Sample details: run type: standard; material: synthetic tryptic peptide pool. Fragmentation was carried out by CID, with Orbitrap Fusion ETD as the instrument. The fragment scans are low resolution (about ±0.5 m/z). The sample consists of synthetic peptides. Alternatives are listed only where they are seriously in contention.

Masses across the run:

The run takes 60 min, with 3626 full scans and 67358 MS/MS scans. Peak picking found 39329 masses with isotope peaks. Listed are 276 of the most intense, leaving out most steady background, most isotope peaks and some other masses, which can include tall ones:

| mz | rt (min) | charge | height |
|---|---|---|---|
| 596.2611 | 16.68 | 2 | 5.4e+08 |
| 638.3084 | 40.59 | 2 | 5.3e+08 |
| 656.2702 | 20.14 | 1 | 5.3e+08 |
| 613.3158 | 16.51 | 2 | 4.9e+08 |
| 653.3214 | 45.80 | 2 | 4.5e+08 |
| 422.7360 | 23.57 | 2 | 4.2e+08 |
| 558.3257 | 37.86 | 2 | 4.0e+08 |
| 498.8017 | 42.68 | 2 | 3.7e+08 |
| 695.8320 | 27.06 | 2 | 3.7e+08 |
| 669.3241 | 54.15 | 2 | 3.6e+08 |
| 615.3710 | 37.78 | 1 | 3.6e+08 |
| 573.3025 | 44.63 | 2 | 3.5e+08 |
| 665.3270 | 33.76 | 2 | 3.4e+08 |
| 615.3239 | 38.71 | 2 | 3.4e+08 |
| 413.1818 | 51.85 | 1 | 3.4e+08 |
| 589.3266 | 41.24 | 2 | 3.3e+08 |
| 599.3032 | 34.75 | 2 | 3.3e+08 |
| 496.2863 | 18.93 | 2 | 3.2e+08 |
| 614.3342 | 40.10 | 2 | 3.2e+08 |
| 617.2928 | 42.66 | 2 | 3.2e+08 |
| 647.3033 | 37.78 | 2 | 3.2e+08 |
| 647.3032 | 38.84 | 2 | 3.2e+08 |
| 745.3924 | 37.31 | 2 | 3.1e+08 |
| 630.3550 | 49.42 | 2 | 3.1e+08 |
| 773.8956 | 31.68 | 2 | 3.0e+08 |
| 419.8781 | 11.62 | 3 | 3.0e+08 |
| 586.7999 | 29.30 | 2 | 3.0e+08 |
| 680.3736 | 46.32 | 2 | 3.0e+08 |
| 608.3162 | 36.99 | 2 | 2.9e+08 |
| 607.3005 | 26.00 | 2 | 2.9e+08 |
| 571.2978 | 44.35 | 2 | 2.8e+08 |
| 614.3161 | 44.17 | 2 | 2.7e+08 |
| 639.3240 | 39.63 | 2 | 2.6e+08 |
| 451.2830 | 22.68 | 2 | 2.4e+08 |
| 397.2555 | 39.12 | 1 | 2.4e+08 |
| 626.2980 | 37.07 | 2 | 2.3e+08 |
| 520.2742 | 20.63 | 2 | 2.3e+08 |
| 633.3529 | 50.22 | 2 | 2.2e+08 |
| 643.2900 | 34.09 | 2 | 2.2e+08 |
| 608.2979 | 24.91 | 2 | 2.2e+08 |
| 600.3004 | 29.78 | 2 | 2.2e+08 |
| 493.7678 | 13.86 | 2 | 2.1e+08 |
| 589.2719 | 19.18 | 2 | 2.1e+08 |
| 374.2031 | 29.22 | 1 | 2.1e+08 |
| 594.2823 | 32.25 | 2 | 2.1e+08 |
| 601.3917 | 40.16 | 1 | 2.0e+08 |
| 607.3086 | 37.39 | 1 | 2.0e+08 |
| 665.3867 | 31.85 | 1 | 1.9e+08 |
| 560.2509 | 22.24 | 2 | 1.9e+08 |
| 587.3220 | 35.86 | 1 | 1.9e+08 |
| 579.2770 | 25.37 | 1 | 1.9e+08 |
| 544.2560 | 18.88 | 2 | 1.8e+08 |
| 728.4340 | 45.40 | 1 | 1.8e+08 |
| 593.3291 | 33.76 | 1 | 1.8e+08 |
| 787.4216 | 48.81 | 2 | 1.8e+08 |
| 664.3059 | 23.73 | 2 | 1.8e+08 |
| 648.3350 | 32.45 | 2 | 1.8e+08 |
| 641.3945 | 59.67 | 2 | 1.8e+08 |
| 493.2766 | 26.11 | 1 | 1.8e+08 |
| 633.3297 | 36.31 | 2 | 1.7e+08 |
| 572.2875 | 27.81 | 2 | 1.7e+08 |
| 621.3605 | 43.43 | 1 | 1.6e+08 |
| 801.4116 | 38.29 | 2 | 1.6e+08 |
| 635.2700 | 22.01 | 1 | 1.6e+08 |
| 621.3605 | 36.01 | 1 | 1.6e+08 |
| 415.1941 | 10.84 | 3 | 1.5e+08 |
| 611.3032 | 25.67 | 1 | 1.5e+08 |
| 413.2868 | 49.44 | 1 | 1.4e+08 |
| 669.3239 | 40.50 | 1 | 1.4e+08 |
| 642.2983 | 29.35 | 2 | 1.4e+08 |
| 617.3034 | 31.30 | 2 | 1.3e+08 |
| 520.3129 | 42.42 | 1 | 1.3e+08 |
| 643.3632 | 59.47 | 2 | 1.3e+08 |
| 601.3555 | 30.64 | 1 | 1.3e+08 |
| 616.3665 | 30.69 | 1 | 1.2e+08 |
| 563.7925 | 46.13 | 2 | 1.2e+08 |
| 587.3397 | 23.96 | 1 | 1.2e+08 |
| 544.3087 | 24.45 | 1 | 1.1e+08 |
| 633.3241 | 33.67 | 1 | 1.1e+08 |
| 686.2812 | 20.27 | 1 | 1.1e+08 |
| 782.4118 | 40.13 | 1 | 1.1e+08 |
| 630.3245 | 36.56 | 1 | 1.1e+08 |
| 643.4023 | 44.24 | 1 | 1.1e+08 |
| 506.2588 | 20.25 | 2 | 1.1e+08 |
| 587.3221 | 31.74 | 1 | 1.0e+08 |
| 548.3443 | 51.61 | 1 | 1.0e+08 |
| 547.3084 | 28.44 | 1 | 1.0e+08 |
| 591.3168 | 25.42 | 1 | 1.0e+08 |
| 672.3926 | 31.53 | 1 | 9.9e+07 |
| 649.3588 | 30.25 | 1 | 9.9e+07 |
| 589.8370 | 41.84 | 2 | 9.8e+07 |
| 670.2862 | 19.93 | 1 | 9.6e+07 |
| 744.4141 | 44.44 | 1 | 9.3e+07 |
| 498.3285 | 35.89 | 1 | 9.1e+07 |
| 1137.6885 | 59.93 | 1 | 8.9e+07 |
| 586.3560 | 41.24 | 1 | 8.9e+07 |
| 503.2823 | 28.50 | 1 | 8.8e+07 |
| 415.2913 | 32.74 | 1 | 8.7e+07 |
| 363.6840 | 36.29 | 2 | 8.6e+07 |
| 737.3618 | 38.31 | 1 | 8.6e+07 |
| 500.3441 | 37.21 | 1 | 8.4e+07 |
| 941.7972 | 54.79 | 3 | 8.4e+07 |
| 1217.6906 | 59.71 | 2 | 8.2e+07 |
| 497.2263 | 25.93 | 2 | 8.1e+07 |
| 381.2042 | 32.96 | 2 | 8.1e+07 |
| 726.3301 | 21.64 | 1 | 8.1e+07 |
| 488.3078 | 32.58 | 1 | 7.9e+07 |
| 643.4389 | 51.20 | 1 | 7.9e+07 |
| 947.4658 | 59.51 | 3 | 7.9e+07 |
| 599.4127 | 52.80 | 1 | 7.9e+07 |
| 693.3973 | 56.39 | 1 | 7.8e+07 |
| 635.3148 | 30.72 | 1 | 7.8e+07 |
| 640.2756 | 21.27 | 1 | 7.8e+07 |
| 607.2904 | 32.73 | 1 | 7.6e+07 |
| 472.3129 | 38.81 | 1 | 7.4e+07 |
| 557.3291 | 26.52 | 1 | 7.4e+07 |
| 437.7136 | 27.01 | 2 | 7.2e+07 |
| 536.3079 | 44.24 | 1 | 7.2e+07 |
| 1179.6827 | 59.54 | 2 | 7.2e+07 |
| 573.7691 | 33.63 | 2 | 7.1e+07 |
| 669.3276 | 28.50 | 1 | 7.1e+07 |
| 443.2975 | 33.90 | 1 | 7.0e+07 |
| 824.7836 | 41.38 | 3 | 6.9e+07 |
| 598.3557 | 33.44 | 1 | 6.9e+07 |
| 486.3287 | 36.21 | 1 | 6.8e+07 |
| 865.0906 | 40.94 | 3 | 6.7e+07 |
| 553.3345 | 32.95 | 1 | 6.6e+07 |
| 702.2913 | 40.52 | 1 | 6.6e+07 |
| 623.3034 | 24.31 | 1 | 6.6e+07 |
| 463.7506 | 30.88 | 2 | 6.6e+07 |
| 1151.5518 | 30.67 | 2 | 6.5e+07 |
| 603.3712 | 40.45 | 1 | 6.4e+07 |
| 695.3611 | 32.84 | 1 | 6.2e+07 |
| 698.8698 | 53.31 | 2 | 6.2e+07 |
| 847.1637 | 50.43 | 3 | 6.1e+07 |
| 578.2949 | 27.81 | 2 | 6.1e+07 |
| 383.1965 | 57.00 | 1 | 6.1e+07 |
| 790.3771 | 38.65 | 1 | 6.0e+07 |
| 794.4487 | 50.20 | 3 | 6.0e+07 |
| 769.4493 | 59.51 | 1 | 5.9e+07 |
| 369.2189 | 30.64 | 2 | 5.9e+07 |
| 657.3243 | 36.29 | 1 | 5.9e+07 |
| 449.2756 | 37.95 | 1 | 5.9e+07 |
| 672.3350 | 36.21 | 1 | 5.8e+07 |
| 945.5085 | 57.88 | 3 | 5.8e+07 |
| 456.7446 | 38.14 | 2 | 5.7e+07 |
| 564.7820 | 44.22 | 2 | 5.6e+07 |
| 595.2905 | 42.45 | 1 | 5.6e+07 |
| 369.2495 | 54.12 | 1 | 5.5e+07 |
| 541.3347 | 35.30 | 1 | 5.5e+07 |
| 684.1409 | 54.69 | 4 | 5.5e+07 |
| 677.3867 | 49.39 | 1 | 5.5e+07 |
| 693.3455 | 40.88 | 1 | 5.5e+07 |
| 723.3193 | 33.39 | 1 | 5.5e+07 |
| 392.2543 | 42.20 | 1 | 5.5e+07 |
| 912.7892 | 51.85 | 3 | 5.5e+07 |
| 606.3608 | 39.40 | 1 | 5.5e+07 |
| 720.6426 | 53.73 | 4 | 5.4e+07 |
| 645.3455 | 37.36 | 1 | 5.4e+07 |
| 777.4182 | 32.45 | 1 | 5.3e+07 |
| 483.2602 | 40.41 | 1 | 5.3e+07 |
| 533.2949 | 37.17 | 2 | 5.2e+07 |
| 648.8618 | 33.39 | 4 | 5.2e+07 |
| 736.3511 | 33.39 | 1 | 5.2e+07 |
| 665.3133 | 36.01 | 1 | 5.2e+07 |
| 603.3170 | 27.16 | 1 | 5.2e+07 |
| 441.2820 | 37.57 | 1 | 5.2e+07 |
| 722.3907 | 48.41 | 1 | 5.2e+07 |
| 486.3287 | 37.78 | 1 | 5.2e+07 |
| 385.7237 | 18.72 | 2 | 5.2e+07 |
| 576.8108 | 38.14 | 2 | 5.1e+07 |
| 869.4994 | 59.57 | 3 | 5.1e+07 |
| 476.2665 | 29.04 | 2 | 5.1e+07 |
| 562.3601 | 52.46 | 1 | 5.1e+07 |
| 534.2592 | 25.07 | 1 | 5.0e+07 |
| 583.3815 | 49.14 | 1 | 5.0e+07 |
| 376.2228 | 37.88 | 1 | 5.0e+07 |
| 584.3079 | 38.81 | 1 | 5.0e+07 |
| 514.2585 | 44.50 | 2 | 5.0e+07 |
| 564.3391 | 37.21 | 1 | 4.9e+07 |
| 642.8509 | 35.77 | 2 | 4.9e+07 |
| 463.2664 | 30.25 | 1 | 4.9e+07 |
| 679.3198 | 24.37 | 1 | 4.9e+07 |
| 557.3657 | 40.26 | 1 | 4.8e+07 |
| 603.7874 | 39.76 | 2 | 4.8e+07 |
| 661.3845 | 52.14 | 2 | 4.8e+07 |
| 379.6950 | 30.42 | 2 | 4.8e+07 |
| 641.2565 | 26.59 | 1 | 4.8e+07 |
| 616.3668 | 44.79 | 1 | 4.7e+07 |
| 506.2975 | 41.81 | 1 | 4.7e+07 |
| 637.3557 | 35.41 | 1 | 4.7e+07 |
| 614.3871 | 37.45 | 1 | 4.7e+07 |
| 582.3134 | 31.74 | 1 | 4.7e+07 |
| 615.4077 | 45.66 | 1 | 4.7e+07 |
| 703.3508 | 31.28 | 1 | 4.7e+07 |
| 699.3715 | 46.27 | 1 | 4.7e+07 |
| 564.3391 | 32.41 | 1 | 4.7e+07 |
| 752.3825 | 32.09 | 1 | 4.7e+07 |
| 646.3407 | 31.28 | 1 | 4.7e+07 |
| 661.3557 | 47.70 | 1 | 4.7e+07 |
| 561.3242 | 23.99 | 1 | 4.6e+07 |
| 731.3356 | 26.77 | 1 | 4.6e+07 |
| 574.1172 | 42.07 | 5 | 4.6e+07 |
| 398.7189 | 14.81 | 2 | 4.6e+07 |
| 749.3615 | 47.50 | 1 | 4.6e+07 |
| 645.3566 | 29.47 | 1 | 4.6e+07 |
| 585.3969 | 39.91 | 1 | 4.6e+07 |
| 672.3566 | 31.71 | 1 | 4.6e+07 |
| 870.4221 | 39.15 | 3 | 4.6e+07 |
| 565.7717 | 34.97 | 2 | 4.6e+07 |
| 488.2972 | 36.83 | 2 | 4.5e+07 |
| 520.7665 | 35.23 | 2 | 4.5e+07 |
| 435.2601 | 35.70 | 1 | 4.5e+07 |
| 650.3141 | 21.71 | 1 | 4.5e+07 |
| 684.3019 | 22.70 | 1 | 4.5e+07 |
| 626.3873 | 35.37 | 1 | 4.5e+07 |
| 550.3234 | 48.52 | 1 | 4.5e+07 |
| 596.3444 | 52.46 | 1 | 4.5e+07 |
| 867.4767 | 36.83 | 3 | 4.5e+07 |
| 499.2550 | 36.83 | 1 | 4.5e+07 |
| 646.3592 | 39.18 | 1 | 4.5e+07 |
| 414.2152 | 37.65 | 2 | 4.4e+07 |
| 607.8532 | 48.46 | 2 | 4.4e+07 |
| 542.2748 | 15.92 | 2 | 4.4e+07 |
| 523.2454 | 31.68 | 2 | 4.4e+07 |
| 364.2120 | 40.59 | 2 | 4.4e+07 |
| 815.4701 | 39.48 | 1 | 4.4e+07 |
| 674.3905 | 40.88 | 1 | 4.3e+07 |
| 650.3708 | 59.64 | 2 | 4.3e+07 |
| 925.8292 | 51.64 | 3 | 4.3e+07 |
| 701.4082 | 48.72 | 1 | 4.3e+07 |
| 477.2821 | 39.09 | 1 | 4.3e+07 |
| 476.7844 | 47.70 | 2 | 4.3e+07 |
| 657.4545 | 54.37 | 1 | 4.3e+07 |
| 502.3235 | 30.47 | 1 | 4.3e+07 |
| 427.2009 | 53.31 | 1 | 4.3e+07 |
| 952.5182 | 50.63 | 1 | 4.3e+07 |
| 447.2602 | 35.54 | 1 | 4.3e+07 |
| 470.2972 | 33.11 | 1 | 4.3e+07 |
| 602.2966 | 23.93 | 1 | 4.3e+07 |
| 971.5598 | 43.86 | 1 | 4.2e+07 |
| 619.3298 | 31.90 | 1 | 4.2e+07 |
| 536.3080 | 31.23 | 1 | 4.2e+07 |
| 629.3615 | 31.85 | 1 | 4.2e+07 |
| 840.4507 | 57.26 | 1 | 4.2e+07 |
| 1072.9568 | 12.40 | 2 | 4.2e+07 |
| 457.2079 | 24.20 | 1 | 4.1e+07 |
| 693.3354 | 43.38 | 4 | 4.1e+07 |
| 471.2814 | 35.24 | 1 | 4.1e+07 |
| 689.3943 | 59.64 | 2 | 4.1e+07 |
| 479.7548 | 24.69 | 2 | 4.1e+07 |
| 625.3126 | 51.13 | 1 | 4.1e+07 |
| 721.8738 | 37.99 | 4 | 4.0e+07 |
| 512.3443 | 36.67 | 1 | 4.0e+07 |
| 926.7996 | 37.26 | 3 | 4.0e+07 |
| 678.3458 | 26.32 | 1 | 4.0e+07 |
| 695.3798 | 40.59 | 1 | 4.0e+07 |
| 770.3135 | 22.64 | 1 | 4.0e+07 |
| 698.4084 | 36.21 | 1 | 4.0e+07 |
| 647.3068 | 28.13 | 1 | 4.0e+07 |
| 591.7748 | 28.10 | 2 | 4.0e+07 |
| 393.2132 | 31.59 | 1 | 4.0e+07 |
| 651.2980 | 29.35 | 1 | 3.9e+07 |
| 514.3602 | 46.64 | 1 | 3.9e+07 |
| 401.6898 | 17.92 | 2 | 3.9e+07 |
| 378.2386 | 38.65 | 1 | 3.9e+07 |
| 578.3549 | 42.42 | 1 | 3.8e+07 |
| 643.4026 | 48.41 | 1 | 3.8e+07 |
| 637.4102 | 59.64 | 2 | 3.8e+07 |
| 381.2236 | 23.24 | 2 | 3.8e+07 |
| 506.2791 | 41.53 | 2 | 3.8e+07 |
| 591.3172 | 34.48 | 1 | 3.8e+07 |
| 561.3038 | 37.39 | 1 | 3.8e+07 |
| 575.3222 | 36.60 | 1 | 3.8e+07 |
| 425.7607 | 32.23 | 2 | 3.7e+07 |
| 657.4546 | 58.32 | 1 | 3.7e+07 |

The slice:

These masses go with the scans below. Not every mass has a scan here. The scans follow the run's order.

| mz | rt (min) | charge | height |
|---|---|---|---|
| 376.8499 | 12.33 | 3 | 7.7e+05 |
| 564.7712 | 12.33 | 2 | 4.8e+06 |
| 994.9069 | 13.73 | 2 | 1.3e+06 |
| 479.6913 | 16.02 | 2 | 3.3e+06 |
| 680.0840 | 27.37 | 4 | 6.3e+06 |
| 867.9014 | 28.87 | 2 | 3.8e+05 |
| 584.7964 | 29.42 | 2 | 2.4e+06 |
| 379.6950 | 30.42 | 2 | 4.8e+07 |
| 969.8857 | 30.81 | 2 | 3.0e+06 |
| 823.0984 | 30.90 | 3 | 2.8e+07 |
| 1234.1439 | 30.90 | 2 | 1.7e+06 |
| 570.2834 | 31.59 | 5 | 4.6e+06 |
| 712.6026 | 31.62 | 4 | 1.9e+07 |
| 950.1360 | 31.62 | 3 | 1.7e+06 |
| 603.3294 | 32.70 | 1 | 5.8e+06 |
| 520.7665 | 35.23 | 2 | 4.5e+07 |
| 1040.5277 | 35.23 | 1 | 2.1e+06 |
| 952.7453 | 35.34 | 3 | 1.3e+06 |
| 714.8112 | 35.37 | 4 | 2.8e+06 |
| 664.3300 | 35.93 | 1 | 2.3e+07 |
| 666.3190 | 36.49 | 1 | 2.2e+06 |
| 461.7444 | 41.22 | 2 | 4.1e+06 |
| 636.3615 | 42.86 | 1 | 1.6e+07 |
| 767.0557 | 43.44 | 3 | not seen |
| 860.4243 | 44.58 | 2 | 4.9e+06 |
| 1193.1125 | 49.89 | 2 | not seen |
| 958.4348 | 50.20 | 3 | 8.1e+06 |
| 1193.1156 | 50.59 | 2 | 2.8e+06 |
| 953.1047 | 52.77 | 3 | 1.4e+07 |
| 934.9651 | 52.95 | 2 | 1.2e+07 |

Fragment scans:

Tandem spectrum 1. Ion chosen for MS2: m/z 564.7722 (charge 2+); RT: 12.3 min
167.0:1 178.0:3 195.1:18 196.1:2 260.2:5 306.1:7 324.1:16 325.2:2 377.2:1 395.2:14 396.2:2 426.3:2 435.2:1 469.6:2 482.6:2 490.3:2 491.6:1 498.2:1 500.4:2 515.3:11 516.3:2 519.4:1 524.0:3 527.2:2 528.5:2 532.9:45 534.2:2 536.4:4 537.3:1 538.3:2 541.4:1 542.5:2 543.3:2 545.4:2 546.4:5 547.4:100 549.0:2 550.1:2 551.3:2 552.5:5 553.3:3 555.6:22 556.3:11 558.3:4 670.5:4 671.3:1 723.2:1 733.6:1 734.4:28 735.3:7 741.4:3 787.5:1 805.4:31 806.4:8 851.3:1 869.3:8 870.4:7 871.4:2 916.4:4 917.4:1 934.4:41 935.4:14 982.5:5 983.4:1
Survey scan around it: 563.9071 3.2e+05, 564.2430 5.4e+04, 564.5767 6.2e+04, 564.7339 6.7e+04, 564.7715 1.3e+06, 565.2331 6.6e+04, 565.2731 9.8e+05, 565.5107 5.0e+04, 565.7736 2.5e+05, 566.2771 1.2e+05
Labelled peaks: 260.2 y2+ +IK | 734.4 y6+ | 805.4 y7+ +A | 934.4 y8+ +E | 536.4 y9++ +H | 195.1 b2+ +GH | 324.1 b3+ +E | 395.2 b4+ +A | 869.3 b8+ | 982.5 b9+ +I | 916.4 y8-H2O+ | 306.1 b3-H2O+ | 555.6 p-H2O++ | 396.2 b4+ iso1 | 735.3 y6+ iso1 | 806.4 y7+ iso1 | 935.4 y8+ iso1 | 983.4 b9+ iso1
Call: GHEAPM(+15.99)TEIK (99%)

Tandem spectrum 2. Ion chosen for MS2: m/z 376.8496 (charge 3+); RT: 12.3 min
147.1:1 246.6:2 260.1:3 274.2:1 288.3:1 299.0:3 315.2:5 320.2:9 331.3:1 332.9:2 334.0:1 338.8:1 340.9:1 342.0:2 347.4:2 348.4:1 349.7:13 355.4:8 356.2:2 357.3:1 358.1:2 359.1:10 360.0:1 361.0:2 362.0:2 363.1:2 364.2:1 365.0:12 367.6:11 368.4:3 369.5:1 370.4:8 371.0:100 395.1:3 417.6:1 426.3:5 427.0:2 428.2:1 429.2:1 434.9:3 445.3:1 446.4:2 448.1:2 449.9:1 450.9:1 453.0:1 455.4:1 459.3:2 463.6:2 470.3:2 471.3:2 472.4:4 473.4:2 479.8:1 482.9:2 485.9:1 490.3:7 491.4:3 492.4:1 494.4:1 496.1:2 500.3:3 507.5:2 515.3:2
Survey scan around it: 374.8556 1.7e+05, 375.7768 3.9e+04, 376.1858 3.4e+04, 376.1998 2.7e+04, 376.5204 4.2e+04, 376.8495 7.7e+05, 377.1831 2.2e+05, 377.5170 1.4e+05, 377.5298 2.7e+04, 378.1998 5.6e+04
Labelled peaks: 260.1 y2+ +IK | 490.3 y4+ +TE | 367.6 y6++ +PM(+15.99) | 395.1 b4+ | 320.2 b6++ +PM(+15.99) | 359.1 y6-H2O++ or y6-NH3++ | 491.4 y4+ iso1
Call: GHEAPM(+15.99)TEIK (98%)

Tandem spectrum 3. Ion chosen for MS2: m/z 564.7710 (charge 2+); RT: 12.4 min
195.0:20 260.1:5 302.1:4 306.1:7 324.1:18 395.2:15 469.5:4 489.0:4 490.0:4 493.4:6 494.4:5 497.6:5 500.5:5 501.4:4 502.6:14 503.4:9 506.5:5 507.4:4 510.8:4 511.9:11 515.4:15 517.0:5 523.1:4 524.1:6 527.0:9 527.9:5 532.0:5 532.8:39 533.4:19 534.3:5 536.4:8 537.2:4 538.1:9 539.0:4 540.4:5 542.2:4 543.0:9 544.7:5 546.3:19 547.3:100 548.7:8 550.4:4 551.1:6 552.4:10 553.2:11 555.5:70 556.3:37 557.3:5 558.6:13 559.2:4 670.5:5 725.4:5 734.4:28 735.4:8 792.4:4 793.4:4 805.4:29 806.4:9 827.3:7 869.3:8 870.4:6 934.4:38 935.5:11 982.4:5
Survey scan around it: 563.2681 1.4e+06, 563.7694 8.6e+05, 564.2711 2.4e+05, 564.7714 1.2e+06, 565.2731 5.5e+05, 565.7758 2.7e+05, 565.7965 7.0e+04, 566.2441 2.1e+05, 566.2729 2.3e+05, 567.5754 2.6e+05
Same precursor as scan 1 and at about the same time. Shared peaks include scan 1's b4+, b8+, b9+, y2+, y6+, y7+, y8+ and y9++.
Labelled peaks: 260.1 y2+ +IK | 734.4 y6+ | 805.4 y7+ +A | 934.4 y8+ +E | 536.4 y9++ +H | 195.0 b2+ +GH | 324.1 b3+ +E | 395.2 b4+ +A | 869.3 b8+ | 982.4 b9+ +I | 306.1 b3-H2O+ | 555.5 p-H2O++ | 735.4 y6+ iso1 | 806.4 y7+ iso1 | 935.5 y8+ iso1
Call: GHEAPM(+15.99)TEIK (99%)

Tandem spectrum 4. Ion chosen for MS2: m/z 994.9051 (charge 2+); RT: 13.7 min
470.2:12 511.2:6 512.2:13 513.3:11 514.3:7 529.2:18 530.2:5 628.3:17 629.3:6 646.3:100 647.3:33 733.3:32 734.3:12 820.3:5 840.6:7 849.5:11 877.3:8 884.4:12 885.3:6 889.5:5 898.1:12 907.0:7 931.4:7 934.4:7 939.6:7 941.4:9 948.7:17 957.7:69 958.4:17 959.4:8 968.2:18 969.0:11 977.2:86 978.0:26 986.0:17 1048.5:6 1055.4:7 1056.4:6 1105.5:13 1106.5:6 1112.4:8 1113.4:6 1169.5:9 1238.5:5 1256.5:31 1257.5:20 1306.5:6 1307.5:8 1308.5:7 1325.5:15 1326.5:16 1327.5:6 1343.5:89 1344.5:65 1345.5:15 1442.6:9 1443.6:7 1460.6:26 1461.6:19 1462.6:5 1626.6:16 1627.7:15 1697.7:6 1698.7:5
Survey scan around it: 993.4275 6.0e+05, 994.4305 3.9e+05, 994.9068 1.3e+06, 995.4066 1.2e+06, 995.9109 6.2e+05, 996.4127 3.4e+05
Labelled peaks: 646.3 y7+ | 733.3 y8+ +S | 820.3 y9+ +S | 877.3 y10+ +G | 934.4 y11+ +G | 1048.5 y13+ +GG | 1105.5 y14+ +G | 1306.5 y17+ +GGS | 1460.6 y19+ +PG | 529.2 b5+ | 884.4 b10+ | 941.4 b11+ +G | 1055.4 b13+ +GG | 1112.4 b14+ +G | 1169.5 b15+ +G | 1256.5 b16+ +S | 1343.5 b17+ +S | 1626.6 b20+ +PGE | 1697.7 b21+ +A | 628.3 y7-H2O+ | 1442.6 y19-H2O+ | 511.2 b5-H2O+ | 512.2 b5-NH3+ | 1238.5 b16-H2O+ | 1325.5 b17-H2O+ | 1326.5 b17-NH3+ | 986.0 p-H2O++ | 530.2 b5+ iso1 | 647.3 y7+ iso1 | 734.3 y8+ iso1 | 885.3 b10+ iso1 | 1056.4 b13+ iso1 | 1106.5 y14+ iso1 | 1113.4 b14+ iso1 | 1257.5 b16+ iso1 | 1327.5 b17-NH3+ iso1 | 1344.5 b17+ iso1 | 1443.6 y19-H2O+ iso1 | 1461.6 y19+ iso1 | 1627.7 b20+ iso1 | 1698.7 b21+ iso1
Call: QPESSPGGGSGGGGGSSPGEADTG (90%)

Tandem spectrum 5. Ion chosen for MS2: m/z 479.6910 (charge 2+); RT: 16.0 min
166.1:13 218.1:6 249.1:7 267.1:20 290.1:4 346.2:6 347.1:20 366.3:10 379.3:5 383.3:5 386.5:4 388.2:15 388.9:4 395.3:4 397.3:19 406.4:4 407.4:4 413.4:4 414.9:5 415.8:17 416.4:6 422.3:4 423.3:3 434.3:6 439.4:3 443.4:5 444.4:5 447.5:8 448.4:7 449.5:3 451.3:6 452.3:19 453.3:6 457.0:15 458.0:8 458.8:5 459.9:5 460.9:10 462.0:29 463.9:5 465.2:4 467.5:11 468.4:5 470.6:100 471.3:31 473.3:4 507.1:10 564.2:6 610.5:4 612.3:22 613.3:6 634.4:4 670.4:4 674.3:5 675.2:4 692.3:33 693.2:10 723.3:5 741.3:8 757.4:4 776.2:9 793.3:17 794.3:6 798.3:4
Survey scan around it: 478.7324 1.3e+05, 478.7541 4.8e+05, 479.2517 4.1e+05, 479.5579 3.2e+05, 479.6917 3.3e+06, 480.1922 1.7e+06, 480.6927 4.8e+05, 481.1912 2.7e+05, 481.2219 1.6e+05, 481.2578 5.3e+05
Labelled peaks: 166.1 y1+ +F | 267.1 y2+ +T | 395.3 y3+ +K | 452.3 y4+ +G | 612.3 y5+ +C(+57.02) | 741.3 y6+ +E | 798.3 y7+ +G | 218.1 b2+ +C(+57.02)G | 347.1 b3+ +E | 507.1 b4+ +C(+57.02) | 564.2 b5+ +G | 692.3 b6+ +K | 793.3 b7+ +T | 397.3 b7++ | 434.3 y4-H2O+ | 723.3 y6-H2O+ | 674.3 b6-H2O+ | 776.2 b7-NH3+ | 470.6 p-H2O++ | 453.3 y4+ iso1 | 613.3 y5+ iso1 | 693.2 b6+ iso1 | 794.3 b7+ iso1
Call: C(+57.02)GEC(+57.02)GKTF (99%)

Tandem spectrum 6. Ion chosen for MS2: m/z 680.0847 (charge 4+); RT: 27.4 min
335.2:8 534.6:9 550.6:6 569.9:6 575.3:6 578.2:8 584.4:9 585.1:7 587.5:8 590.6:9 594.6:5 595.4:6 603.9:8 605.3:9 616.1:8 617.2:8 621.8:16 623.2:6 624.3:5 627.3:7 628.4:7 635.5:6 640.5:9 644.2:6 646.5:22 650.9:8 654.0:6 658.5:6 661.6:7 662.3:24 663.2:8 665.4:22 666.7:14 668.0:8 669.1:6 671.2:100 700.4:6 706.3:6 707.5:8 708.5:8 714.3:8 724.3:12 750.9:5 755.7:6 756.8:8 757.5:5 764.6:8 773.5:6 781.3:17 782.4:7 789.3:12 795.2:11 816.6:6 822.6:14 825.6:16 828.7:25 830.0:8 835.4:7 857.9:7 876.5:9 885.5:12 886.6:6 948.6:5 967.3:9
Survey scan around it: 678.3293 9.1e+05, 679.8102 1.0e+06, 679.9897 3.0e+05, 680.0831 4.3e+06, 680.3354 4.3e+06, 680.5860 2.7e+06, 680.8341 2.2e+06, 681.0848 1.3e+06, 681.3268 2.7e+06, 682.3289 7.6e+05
Labelled peaks: 335.2 y2+ +C(+57.02)R | 627.3 y4+ +YE | 724.3 y5+ +P | 781.3 y6+ +G | 967.3 y8+ +GE | 773.5 y13++ | 885.5 y15++ +SH | 714.3 y19+++ | 828.7 y22+++ +SQK | 578.2 b5+ | 835.4 b8+ +GSL | 948.6 b9+ +I | 650.9 b12++ +SHQ | 707.5 b13++ +L | 825.6 b15++ +VH | 646.5 b18+++ +TGE | 795.2 b22+++ | 706.3 y5-H2O+ | 617.2 b6-H2O+ | 756.8 b14++ or y20+++ | 782.4 y6+ iso1
Call: SFSQKGSLISHQLVHTGEGPYEC(+57.02)R (99%)

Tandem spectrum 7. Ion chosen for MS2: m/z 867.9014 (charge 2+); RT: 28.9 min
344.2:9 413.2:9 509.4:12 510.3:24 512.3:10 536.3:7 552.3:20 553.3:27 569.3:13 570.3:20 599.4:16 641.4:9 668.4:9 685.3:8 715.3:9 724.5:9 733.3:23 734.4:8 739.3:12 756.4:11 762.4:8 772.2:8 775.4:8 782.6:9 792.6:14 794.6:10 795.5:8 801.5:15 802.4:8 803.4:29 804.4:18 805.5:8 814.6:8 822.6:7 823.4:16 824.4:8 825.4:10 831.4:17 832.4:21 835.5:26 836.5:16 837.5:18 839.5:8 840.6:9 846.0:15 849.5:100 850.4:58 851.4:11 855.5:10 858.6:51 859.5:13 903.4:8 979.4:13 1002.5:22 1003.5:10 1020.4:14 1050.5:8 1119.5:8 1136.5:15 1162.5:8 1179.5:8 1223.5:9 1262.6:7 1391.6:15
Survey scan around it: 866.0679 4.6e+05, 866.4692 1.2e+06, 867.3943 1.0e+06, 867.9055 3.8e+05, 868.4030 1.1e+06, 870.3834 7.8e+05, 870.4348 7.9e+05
Labelled peaks: 344.2 y3+ +PLD | 512.3 y5+ +PA | 599.4 y6+ +S | 762.4 y7+ +Y | 849.5 y8+ +S | 1020.4 y10+ +GN | 1262.6 y12+ +NQ | 715.3 b7+ | 1136.5 b11+ | 1223.5 b12+ +S | 1391.6 b14+ +PA | 1002.5 y10-H2O+ | 569.3 b6-H2O+ | 570.3 b6-NH3+ | 1119.5 b11-NH3+ | 858.6 p-H2O++ | 850.4 y8+ iso1
Call: SVSQANQGNSYSPAPLD (99%)

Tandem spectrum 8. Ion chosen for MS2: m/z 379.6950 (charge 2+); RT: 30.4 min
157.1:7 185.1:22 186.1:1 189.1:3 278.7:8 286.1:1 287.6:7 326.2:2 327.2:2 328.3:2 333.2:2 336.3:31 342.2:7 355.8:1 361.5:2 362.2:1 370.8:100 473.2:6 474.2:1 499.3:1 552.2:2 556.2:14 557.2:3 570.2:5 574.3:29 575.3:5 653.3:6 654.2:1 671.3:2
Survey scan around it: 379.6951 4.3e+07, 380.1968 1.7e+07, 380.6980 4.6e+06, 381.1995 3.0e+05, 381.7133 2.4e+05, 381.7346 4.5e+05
Labelled peaks: 189.1 y2+ +LG | 326.2 y3+ +H | 473.2 y4+ +F | 574.3 y5+ +T | 287.6 y5++ | 336.3 y6++ +P | 185.1 b2+ +SP | 286.1 b3+ +T | 570.2 b5+ +FH | 342.2 b6++ +L | 556.2 y5-H2O+ | 278.7 y5-H2O++ | 653.3 y6-H2O+ | 327.2 y6-H2O++ | 552.2 b5-H2O+ | 157.1 a2+ | 370.8 p-H2O++ | 474.2 y4+ iso1 | 557.2 y5-H2O+ iso1 | 575.3 y5+ iso1 | 654.2 y6-H2O+ iso1
Call: SPTFHLG (99%)

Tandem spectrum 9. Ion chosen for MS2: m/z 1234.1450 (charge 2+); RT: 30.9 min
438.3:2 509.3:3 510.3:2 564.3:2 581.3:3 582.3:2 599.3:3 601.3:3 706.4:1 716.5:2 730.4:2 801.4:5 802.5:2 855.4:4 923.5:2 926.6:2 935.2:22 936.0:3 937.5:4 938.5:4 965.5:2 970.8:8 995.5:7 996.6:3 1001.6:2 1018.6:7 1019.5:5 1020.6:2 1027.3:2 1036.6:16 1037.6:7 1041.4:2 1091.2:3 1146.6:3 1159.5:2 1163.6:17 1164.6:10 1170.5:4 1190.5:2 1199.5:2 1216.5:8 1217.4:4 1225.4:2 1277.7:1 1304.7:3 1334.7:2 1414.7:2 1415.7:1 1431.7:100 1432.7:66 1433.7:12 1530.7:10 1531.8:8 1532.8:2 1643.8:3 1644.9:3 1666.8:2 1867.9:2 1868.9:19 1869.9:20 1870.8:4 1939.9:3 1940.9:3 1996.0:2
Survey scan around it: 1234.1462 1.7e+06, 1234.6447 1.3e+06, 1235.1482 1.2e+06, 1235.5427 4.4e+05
Labelled peaks: 601.3 y5+ | 730.4 y6+ +E | 801.4 y7+ +A | 995.5 y9+ +GH | 1163.6 y11+ +PA | 1334.7 y13+ +GN | 1431.7 y14+ +P | 716.5 y14++ | 1530.7 y15+ +V | 1643.8 y16+ +L | 1868.9 y18+ +PQ | 935.2 y18++ | 1939.9 y19+ +A | 970.8 y19++ | 1091.2 y22++ +GAL | 599.3 b7+ | 937.5 b10+ +PQL | 1036.6 b11+ +V | 1190.5 b13+ +PG | 1304.7 b14+ +N | 1666.8 b18+ | 1414.7 y14-NH3+ | 581.3 b7-H2O+ | 1018.6 b11-H2O+ | 802.5 y7+ iso1 | 996.6 y9+ iso1 | 1037.6 b11+ iso1 | 1164.6 y11+ iso1 | 1415.7 y14-NH3+ iso1 | 1432.7 y14+ iso1 | 1531.8 y15+ iso1 | 1644.9 y16+ iso1 | 1869.9 y18+ iso1 | 1940.9 y19+ iso1
Call: ASQGALAPQLVPGNPAGHAEQVQAR (99%)

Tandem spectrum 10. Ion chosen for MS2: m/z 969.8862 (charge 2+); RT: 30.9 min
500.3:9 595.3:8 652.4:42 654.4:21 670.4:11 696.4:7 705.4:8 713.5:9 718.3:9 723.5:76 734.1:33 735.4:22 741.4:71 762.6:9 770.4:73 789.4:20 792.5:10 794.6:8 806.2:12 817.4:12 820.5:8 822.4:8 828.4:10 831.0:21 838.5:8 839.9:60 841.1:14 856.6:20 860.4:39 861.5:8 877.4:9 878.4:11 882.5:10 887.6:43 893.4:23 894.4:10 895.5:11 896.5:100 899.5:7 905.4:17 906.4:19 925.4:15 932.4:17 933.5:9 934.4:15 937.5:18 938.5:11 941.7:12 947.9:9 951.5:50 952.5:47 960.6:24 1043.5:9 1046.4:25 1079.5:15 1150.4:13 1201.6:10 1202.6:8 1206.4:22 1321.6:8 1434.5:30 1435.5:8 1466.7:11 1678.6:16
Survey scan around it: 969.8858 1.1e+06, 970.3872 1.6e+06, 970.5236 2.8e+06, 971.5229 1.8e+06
Labelled peaks: 893.4 y7+ | 1079.5 y9+ +DA | 1150.4 y10+ +A | 718.3 b6+ | 789.4 b7+ +A | 860.4 b8+ +A | 1046.4 b10+ +DA | 1206.4 b11+ +C(+57.02) | 1321.6 b12+ +D | 1434.5 b13+ +I | 1678.6 b15+ +DE | 839.9 b15++ | 896.5 b16++ +I | 861.5 b8+ iso1 | 894.4 y7+ iso1 | 1435.5 b13+ iso1
Call: HSYSQDAADAC(+57.02)DIDEIE (99%)

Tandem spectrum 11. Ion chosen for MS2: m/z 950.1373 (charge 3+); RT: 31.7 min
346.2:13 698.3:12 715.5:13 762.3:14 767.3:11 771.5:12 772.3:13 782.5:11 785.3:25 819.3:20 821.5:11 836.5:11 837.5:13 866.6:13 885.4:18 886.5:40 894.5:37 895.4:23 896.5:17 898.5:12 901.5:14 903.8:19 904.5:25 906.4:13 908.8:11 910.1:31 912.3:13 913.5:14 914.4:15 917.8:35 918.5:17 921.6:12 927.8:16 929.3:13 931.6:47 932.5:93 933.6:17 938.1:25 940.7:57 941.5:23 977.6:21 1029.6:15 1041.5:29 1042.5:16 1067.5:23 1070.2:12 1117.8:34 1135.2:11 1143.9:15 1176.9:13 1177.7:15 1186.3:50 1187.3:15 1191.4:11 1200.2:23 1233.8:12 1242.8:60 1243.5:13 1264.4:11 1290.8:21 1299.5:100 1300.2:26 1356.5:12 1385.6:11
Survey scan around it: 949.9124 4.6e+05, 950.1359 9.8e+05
Labelled peaks: 837.5 y8+ | 894.5 y9+ +G | 1041.5 y10+ +F | 910.1 y16++ | 1117.8 y20++ | 1186.3 y21++ +H | 1242.8 y22++ +I | 1299.5 y23++ +I | 715.5 b6+ | 772.3 b7+ +G | 901.5 b8+ +E | 1029.6 b9+ +K | 782.5 b13++ | 903.8 b15++ +NE | 977.6 b16++ +F | 1070.2 b19++ +GGA | 1143.9 b20++ +F | 1200.2 b21++ +I | 1264.4 b22++ +Q | 819.3 y8-H2O+ | 346.2 b3-H2O+ | 895.4 y9+ iso1 | 1042.5 y10+ iso1
Call: HLIIHTGEKPYNC(+57.02)NEFGGAFIQSSK isolated at M+1 (95%)

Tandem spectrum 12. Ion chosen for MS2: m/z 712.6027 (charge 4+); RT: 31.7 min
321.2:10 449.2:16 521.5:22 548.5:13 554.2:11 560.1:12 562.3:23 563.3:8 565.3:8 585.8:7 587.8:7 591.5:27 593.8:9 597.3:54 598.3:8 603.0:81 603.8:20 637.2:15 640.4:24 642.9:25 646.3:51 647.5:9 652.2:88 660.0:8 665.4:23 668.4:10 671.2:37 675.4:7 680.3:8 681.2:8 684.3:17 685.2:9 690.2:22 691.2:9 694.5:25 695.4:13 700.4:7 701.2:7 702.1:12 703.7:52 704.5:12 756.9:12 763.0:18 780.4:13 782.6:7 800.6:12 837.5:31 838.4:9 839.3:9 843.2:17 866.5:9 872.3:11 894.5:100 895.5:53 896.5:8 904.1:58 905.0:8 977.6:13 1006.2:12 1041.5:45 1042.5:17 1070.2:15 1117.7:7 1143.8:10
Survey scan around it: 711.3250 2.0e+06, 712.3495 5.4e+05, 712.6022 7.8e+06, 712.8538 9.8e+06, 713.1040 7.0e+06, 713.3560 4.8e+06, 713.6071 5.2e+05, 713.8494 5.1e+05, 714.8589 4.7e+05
Labelled peaks: 321.2 y3+ +SSK | 449.2 y4+ +Q | 562.3 y5+ +I | 780.4 y7+ +AF | 837.5 y8+ +G | 894.5 y9+ +G | 1041.5 y10+ +F | 521.5 y10++ | 585.8 y11++ +E | 642.9 y12++ +N | 1117.7 y20++ | 782.6 b13++ | 839.3 b14++ +N | 904.1 b15++ +E | 603.0 b15+++ | 977.6 b16++ +F | 652.2 b16+++ | 1006.2 b17++ +G | 671.2 b17+++ | 1070.2 b19++ +GA | 1143.8 b20++ +F | 563.3 y5+ iso1 | 838.4 y8+ iso1 | 895.5 y9+ iso1 | 1042.5 y10+ iso1
Call: HLIIHTGEKPYNC(+57.02)NEFGGAFIQSSK (99%)

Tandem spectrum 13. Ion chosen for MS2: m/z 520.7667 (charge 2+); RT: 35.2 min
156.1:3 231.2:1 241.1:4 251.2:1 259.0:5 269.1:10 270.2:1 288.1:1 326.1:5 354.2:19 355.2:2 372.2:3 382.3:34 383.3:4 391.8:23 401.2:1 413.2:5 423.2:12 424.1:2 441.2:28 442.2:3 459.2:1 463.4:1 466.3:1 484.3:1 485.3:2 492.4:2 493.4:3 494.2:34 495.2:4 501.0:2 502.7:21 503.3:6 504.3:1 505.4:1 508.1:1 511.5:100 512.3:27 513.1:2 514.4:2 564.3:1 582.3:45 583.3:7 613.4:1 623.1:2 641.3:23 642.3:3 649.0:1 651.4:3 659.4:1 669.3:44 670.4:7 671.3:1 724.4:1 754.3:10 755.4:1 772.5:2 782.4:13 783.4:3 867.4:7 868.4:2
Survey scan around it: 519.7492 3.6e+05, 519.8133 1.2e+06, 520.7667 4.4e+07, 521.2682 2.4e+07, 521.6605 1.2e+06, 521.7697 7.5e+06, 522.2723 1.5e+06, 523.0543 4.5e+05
Labelled peaks: 156.1 y1+ +H | 269.1 y2+ +L | 382.3 y3+ +L | 582.3 y5+ +AE | 669.3 y6+ +S | 782.4 y7+ +L | 391.8 y7++ | 259.0 b2+ +EE | 372.2 b3+ +L | 651.4 y6-H2O+ | 241.1 b2-H2O+ | 354.2 b3-H2O+ | 441.2 b4-H2O+ | 641.3 b6-H2O+ | 754.3 b7-H2O+ | 867.4 b8-H2O+ | 511.5 p-H2O++ | 355.2 b3-H2O+ iso1 | 383.3 y3+ iso1 | 583.3 y5+ iso1 | 642.3 b6-H2O+ iso1 | 670.4 y6+ iso1 | 755.4 b7-H2O+ iso1 | 783.4 y7+ iso1 | 868.4 b8-H2O+ iso1
Call: EELSAELLH (99%)

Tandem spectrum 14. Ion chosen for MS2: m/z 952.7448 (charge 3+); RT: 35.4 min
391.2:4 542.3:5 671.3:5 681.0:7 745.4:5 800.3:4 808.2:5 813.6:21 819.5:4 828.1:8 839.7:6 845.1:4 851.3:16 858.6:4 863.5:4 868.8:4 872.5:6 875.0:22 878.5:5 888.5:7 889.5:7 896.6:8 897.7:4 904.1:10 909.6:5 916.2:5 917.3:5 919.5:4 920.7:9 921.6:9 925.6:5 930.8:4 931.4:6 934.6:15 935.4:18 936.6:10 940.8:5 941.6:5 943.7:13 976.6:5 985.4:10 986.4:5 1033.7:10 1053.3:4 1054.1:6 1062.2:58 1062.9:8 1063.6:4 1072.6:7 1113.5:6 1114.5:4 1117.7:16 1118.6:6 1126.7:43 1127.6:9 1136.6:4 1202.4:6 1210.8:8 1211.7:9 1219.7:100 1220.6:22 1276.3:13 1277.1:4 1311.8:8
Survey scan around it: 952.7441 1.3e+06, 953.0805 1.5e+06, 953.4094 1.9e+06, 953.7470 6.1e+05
Labelled peaks: 542.3 y4+ | 671.3 y5+ +E | 800.3 y6+ +E | 985.4 y8+ +GQ | 1113.5 y9+ +Q | 828.1 y13++ | 896.6 y14++ +H | 976.6 y15++ +C(+57.02) | 1033.7 y16++ +N | 1062.2 y17++ +G | 1126.7 y18++ +E | 1219.7 y19++ +W | 813.6 y19+++ | 1276.3 y20++ +I | 851.3 y20+++ | 1311.8 y21++ +A | 875.0 y21+++ | 904.1 y22+++ +S | 1202.4 b10+ | 872.5 b14++ | 1117.7 y18-H2O++ | 986.4 y8+ iso1 | 1114.5 y9+ iso1
Call: FSAIWEGNC(+57.02)HFEQHQGQEEGYFR (99%)

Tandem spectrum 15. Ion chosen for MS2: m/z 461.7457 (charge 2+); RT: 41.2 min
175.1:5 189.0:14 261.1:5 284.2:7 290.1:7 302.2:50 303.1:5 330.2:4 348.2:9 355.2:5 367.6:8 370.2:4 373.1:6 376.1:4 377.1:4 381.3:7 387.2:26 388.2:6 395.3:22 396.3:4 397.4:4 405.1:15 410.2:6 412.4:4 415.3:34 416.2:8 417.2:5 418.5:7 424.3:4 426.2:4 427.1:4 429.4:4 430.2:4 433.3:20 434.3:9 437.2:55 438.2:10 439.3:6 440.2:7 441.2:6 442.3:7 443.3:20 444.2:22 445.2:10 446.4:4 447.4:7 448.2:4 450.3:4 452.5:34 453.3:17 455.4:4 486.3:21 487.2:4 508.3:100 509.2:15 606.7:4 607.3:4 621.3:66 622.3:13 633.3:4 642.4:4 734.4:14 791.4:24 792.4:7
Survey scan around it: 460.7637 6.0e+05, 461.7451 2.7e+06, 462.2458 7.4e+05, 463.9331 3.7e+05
Labelled peaks: 290.1 y2+ +RD | 437.2 y3+ +F | 508.3 y4+ +A | 621.3 y5+ +L | 734.4 y6+ +L | 367.6 y6++ | 791.4 y7+ +G | 189.0 b2+ +MG | 302.2 b3+ +L | 415.3 b4+ +L | 486.3 b5+ +A | 633.3 b6+ +F | 395.3 b7++ +R | 284.2 b3-H2O+ | 387.2 a4+ or y7-H2O++ | 452.5 p-H2O++ | 416.2 b4+ iso1 | 438.2 y3+ iso1 | 487.2 b5+ iso1 | 509.2 y4+ iso1 | 622.3 y5+ iso1 | 792.4 y7+ iso1
Call: MGLLAFRD (99%)

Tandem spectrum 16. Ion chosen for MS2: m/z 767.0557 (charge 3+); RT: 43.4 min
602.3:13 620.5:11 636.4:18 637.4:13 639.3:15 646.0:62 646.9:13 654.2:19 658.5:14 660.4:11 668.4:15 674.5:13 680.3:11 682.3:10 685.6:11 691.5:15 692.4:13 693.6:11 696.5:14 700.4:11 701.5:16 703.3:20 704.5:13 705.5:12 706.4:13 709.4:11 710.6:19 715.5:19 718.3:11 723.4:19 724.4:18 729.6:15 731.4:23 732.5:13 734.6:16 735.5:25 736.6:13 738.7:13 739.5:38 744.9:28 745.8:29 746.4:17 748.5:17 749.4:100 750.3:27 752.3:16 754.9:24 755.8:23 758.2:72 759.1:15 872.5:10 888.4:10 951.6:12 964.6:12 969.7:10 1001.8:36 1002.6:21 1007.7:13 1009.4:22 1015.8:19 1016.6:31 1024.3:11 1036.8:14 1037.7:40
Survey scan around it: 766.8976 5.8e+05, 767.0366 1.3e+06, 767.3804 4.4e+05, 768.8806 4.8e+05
Labelled peaks: 646.0 y12++ | 951.6 y17++ | 654.2 b5+ | 872.5 b7+ +FA | 1009.4 b8+ +H | 602.3 b10++ +PP | 1024.3 b18++ | 715.5 b12++ or b19+++
Call: MHEQQFAHPPLLVLNSFGPH (99%)

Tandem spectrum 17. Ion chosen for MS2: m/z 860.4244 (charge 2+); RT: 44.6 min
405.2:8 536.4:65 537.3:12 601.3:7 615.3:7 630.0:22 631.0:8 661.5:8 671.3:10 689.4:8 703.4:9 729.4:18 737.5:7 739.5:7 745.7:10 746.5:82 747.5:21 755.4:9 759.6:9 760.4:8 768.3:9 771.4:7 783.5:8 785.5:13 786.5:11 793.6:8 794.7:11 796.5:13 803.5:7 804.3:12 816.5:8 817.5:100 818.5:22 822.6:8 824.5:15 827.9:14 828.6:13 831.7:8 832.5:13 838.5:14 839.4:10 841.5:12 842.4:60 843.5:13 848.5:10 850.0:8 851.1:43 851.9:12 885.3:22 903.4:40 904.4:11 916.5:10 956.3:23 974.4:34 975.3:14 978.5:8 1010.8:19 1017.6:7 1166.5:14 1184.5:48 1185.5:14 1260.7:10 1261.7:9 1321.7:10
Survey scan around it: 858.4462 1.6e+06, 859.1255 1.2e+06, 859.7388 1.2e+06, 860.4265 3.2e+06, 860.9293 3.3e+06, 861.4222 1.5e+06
Labelled peaks: 536.4 y5+ | 746.5 y7+ +PL | 817.5 y8+ +A | 916.5 y9+ +V | 1017.6 y10+ +T | 1261.7 y12+ +ED | 703.4 b6+ | 804.3 b7+ +T | 903.4 b8+ +V | 974.4 b9+ +A | 1184.5 b11+ +PL | 885.3 b8-H2O+ | 956.3 b9-H2O+ | 1166.5 b11-H2O+ | 851.1 p-H2O++ | 537.3 y5+ iso1 | 747.5 y7+ iso1 | 818.5 y8+ iso1 | 904.4 b8+ iso1 | 975.3 b9+ iso1 | 1185.5 b11+ iso1
Call: VDDEEDTVAPLPGHLL (90%)

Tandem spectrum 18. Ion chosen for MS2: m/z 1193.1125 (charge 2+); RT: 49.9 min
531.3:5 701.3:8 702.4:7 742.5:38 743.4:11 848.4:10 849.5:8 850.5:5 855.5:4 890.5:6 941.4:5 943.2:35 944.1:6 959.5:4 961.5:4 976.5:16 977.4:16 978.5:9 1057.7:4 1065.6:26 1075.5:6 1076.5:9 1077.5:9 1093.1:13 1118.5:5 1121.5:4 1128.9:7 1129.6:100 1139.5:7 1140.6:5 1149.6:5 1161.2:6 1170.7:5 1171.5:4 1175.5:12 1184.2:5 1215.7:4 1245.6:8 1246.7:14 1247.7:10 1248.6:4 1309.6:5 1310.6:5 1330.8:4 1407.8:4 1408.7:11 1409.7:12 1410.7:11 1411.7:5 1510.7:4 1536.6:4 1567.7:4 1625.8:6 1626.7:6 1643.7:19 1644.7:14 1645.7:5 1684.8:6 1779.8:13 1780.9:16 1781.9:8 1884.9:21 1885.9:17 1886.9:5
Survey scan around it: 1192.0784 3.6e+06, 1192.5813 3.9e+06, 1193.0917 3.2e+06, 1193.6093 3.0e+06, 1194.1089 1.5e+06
Labelled peaks: 742.5 y8+ | 855.5 y9+ +L | 1215.7 y12+ +SC(+57.02)L | 1330.8 y13+ +D | 1884.9 y19+ | 943.2 y19++ | 1170.7 b12+ | 1643.7 b16+ | 1625.8 b16-H2O+ | 1779.8 b18-H2O+ | 1184.2 p-H2O++ | 743.4 y8+ iso1 | 1626.7 b16-H2O+ iso1 | 1644.7 b16+ iso1 | 1885.9 y19+ iso1
Call: GVC(+57.02)ALPGGTLEDSC(+57.02)LLPGLAISGK (90%)

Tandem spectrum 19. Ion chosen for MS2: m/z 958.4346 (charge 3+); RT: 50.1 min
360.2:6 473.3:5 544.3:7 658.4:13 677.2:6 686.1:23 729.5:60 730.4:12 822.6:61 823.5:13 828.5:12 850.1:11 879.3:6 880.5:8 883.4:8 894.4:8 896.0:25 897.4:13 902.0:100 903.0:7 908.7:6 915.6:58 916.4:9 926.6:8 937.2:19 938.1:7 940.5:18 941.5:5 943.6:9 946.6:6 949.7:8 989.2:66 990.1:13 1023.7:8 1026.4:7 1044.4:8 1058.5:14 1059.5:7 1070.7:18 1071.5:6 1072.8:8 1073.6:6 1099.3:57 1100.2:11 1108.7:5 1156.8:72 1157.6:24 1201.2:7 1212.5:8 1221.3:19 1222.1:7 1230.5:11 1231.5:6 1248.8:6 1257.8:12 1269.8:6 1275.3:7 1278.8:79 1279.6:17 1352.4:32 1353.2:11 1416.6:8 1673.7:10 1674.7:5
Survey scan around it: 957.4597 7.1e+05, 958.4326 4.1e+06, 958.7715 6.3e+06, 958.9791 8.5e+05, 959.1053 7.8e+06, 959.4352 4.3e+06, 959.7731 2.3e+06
Labelled peaks: 360.2 y3+ +GQR | 473.3 y4+ +L | 658.4 y6+ +NA | 828.5 y8+ +VA | 943.6 y9+ +D | 1058.5 y10+ +D | 1157.6 y11+ +V | 686.1 y13++ +GR | 822.6 y15++ +WS | 915.6 y16++ +W | 989.2 y17++ +F | 1070.7 y18++ +Y | 1099.3 y19++ +G | 1156.8 y20++ +D | 1221.3 y21++ +E | 1278.8 y22++ +D | 1352.4 y23++ +M(+15.99) | 902.0 y23+++ | 677.2 b6+ | 897.4 b8+ +GY | 1044.4 b9+ +F | 1230.5 b10+ +W | 1416.6 b11+ +W | 1023.7 b17++ | 1108.7 b19++ +VA | 1201.2 b21++ +NA | 1257.8 b22++ +L | 879.3 b8-H2O+ | 1026.4 b9-H2O+ | 1212.5 b10-H2O+ | 850.1 b14-H2O++ | 1248.8 b22-H2O++ | 729.5 y14++ or y7+ | 1059.5 y10+ iso1 | 1231.5 b10+ iso1
Call: GIM(+15.99)DEDGYFWWSGRVDDVANALGQR (99%)

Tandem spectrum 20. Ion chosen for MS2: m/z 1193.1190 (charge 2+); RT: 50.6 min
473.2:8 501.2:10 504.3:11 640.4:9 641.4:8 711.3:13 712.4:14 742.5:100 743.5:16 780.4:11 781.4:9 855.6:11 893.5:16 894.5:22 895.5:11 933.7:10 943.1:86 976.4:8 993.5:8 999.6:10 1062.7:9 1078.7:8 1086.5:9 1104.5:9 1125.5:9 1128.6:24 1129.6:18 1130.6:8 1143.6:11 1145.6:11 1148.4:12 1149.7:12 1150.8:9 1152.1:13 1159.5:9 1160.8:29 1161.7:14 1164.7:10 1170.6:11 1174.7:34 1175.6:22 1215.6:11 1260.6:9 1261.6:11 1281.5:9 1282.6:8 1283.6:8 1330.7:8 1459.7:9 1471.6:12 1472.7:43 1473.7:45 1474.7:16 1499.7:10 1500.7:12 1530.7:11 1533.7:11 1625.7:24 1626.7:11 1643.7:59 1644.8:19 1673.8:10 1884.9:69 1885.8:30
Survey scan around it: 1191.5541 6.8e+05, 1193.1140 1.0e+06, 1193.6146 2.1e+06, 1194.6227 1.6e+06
Same precursor as scan 18. The peaks in common include that scan's b12+, b16+, y8+, y9+, y12+, y13+, y19+ and y19++.
Labelled peaks: 742.5 y8+ | 855.6 y9+ +L | 1128.6 y11+ +C(+57.02)L | 1215.6 y12+ +S | 1330.7 y13+ +D | 1459.7 y14+ +E | 1673.8 y16+ +TL | 894.5 y18++ +GG | 1884.9 y19+ +P | 943.1 y19++ | 999.6 y20++ +L | 1164.7 y23++ +VC(+57.02)A | 501.2 b5+ | 712.4 b8+ +PGG | 1170.6 b12+ | 1530.7 b15+ +SC(+57.02)L | 1643.7 b16+ +L | 1625.7 b16-H2O+ | 473.2 a5+ | 743.5 y8+ iso1 | 1129.6 y11+ iso1 | 1626.7 b16-H2O+ iso1 | 1644.8 b16+ iso1 | 1885.8 y19+ iso1
Call: GVC(+57.02)ALPGGTLEDSC(+57.02)LLPGLAISGK (90%)

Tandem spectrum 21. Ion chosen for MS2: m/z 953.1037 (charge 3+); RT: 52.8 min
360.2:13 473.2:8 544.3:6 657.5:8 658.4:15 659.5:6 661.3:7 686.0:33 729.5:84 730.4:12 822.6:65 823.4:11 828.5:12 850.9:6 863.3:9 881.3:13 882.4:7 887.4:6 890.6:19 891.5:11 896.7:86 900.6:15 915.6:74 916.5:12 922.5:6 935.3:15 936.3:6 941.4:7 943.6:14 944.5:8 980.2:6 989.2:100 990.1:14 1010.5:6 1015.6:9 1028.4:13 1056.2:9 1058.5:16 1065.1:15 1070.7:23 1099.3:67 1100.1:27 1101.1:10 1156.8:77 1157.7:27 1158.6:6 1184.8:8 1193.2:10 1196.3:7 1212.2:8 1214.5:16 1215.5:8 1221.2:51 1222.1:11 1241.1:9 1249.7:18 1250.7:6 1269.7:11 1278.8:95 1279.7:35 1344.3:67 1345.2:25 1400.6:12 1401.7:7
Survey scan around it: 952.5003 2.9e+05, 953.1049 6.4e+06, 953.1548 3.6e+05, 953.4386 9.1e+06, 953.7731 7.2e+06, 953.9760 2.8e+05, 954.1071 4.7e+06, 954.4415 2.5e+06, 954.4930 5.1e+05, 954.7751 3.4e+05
Relative to scan 19, this peptide measures about 15.99 Da lighter. Recurring here: that scan's y15++, y16++, y17++, y18++, y19++, y20++, y21++ and y22++. Moved by the same mass: scan 19's b6+ to 661.3, b8+ to 881.3, b9+ to 1028.4, b10+ to 1214.5, b11+ to 1400.6.
Labelled peaks: 360.2 y3+ +GQR | 473.2 y4+ +L | 544.3 y5+ +A | 658.4 y6+ +N | 828.5 y8+ +VA | 943.6 y9+ +D | 1058.5 y10+ +D | 657.5 y12++ +RV | 686.0 y13++ +G | 822.6 y15++ +WS | 915.6 y16++ +W | 989.2 y17++ +F | 1070.7 y18++ +Y | 1099.3 y19++ +G | 1156.8 y20++ +D | 1221.2 y21++ +E | 1278.8 y22++ +D | 1344.3 y23++ +M | 896.7 y23+++ | 661.3 b6+ | 881.3 b8+ +GY | 1028.4 b9+ +F | 1214.5 b10+ +W | 1400.6 b11+ +W | 850.9 b14++ +SGR | 900.6 b15++ +V | 1015.6 b17++ +DD | 1065.1 b18++ +V | 1193.2 b21++ +ANA | 1249.7 b22++ +L | 980.2 y17-H2O++ | 1212.2 y21-H2O++ | 863.3 b8-H2O+ | 1010.5 b9-H2O+ | 1056.2 b18-H2O++ | 729.5 y7+ or y14++ | 659.5 y6+ iso1 | 882.4 b8+ iso1 | 944.5 y9+ iso1 | 1215.5 b10+ iso1 | 1401.7 b11+ iso1
Call: GIMDEDGYFWWSGRVDDVANALGQR (99%)

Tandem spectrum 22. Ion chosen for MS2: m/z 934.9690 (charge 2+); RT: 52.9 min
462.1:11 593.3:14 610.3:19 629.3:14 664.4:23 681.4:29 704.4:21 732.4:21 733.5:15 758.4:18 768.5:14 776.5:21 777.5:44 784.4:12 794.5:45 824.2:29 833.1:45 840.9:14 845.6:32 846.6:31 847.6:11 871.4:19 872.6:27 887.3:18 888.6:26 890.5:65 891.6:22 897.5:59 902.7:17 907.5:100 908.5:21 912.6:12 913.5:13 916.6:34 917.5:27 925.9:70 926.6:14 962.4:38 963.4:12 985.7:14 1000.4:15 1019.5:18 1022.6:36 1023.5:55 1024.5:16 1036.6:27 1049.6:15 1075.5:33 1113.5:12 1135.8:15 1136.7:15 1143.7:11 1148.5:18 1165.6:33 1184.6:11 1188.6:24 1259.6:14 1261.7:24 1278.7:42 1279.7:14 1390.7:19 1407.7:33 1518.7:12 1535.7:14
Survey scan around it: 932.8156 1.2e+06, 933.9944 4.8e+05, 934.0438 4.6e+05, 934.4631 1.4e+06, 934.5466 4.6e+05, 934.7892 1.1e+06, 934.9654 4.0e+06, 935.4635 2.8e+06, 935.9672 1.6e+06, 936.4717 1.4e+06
Labelled peaks: 462.1 y4+ | 962.4 y8+ | 1075.5 y9+ +I | 1188.6 y10+ +L | 1259.6 y11+ +A | 610.3 b5+ | 681.4 b6+ +A | 794.5 b7+ +L | 907.5 b8+ +I | 1036.6 b9+ +E | 1165.6 b10+ +E | 1278.7 b11+ +L | 1407.7 b12+ +E | 1535.7 b13+ +Q | 833.1 b14++ +E | 897.5 b15++ +E | 593.3 b5-NH3+ | 664.4 b6-NH3+ | 776.5 b7-H2O+ | 777.5 b7-NH3+ | 890.5 b8-NH3+ | 1019.5 b9-NH3+ | 1148.5 b10-NH3+ | 1261.7 b11-NH3+ | 1390.7 b12-NH3+ | 1518.7 b13-NH3+ | 704.4 y6+ or b12++ | 925.9 p-H2O++ | 891.6 b8-NH3+ iso1 | 908.5 b8+ iso1 | 963.4 y8+ iso1 | 1279.7 b11+ iso1
Call: QRDPLALIEELEQEEG (99%)

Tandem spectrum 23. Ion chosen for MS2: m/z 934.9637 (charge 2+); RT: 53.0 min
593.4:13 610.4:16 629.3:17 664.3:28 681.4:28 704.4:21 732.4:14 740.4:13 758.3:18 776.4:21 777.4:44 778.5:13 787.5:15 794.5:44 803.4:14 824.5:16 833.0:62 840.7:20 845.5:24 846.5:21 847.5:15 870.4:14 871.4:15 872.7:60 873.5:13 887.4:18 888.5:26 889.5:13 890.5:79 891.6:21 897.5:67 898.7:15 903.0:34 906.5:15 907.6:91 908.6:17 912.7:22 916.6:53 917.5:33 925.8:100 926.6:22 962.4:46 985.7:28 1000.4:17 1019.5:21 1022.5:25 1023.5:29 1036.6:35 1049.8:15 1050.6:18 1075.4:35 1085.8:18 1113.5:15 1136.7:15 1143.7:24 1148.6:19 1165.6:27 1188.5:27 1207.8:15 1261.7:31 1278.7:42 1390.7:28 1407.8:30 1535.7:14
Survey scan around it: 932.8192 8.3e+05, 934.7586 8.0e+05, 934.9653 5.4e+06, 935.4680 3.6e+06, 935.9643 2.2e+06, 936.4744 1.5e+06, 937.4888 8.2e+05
The same precursor as scan 22 and at about the same time. The peaks in common include scan 22's b11+, b12+, b13+, b14++, b15++, y8+, y9+ and y10+.
Labelled peaks: 962.4 y8+ | 1075.4 y9+ +I | 1188.5 y10+ +L | 610.4 b5+ | 681.4 b6+ +A | 794.5 b7+ +L | 907.6 b8+ +I | 1036.6 b9+ +E | 1165.6 b10+ +E | 1278.7 b11+ +L | 1407.8 b12+ +E | 1535.7 b13+ +Q | 833.0 b14++ +E | 897.5 b15++ +E | 593.4 b5-NH3+ | 664.3 b6-NH3+ | 776.4 b7-H2O+ | 777.4 b7-NH3+ | 890.5 b8-NH3+ | 1019.5 b9-NH3+ | 1148.6 b10-NH3+ | 1261.7 b11-NH3+ | 1390.7 b12-NH3+ | 704.4 y6+ or b12++ | 925.8 p-H2O++ | 778.5 b7-NH3+ iso1 | 891.6 b8-NH3+ iso1 | 908.6 b8+ iso1
Call: QRDPLALIEELEQEEG (99%)

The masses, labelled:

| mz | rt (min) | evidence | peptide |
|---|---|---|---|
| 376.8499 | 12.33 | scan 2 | GHEAPM(+15.99)TEIK |
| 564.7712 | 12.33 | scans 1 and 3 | GHEAPM(+15.99)TEIK |
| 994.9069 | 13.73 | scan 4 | QPESSPGGGSGGGGGSSPGEADTG |
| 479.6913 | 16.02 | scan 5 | C(+57.02)GEC(+57.02)GKTF |
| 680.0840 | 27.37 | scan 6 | SFSQKGSLISHQLVHTGEGPYEC(+57.02)R |
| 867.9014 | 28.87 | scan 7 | SVSQANQGNSYSPAPLD |
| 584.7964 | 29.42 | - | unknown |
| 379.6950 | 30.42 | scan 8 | SPTFHLG |
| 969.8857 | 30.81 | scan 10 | HSYSQDAADAC(+57.02)DIDEIE |
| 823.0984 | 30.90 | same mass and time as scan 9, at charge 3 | ASQGALAPQLVPGNPAGHAEQVQAR |
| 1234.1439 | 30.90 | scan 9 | ASQGALAPQLVPGNPAGHAEQVQAR |
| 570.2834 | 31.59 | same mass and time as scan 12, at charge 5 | HLIIHTGEKPYNC(+57.02)NEFGGAFIQSSK |
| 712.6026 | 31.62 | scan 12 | HLIIHTGEKPYNC(+57.02)NEFGGAFIQSSK |
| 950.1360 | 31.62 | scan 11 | HLIIHTGEKPYNC(+57.02)NEFGGAFIQSSK isolated at M+1 |
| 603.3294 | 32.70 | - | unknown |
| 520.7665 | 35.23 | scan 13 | EELSAELLH |
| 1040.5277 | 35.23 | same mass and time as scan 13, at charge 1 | EELSAELLH |
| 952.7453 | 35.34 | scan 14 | FSAIWEGNC(+57.02)HFEQHQGQEEGYFR |
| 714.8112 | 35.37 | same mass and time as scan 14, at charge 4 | FSAIWEGNC(+57.02)HFEQHQGQEEGYFR |
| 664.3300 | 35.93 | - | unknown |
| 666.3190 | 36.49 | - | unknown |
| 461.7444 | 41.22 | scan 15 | MGLLAFRD |
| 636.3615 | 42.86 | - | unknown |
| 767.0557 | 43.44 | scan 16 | MHEQQFAHPPLLVLNSFGPH |
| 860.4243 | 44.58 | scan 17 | VDDEEDTVAPLPGHLL |
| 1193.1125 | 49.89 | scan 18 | GVC(+57.02)ALPGGTLEDSC(+57.02)LLPGLAISGK |
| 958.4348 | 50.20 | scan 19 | GIM(+15.99)DEDGYFWWSGRVDDVANALGQR |
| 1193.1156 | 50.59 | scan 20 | GVC(+57.02)ALPGGTLEDSC(+57.02)LLPGLAISGK |
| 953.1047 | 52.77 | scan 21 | GIMDEDGYFWWSGRVDDVANALGQR |
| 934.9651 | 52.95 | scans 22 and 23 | QRDPLALIEELEQEEG |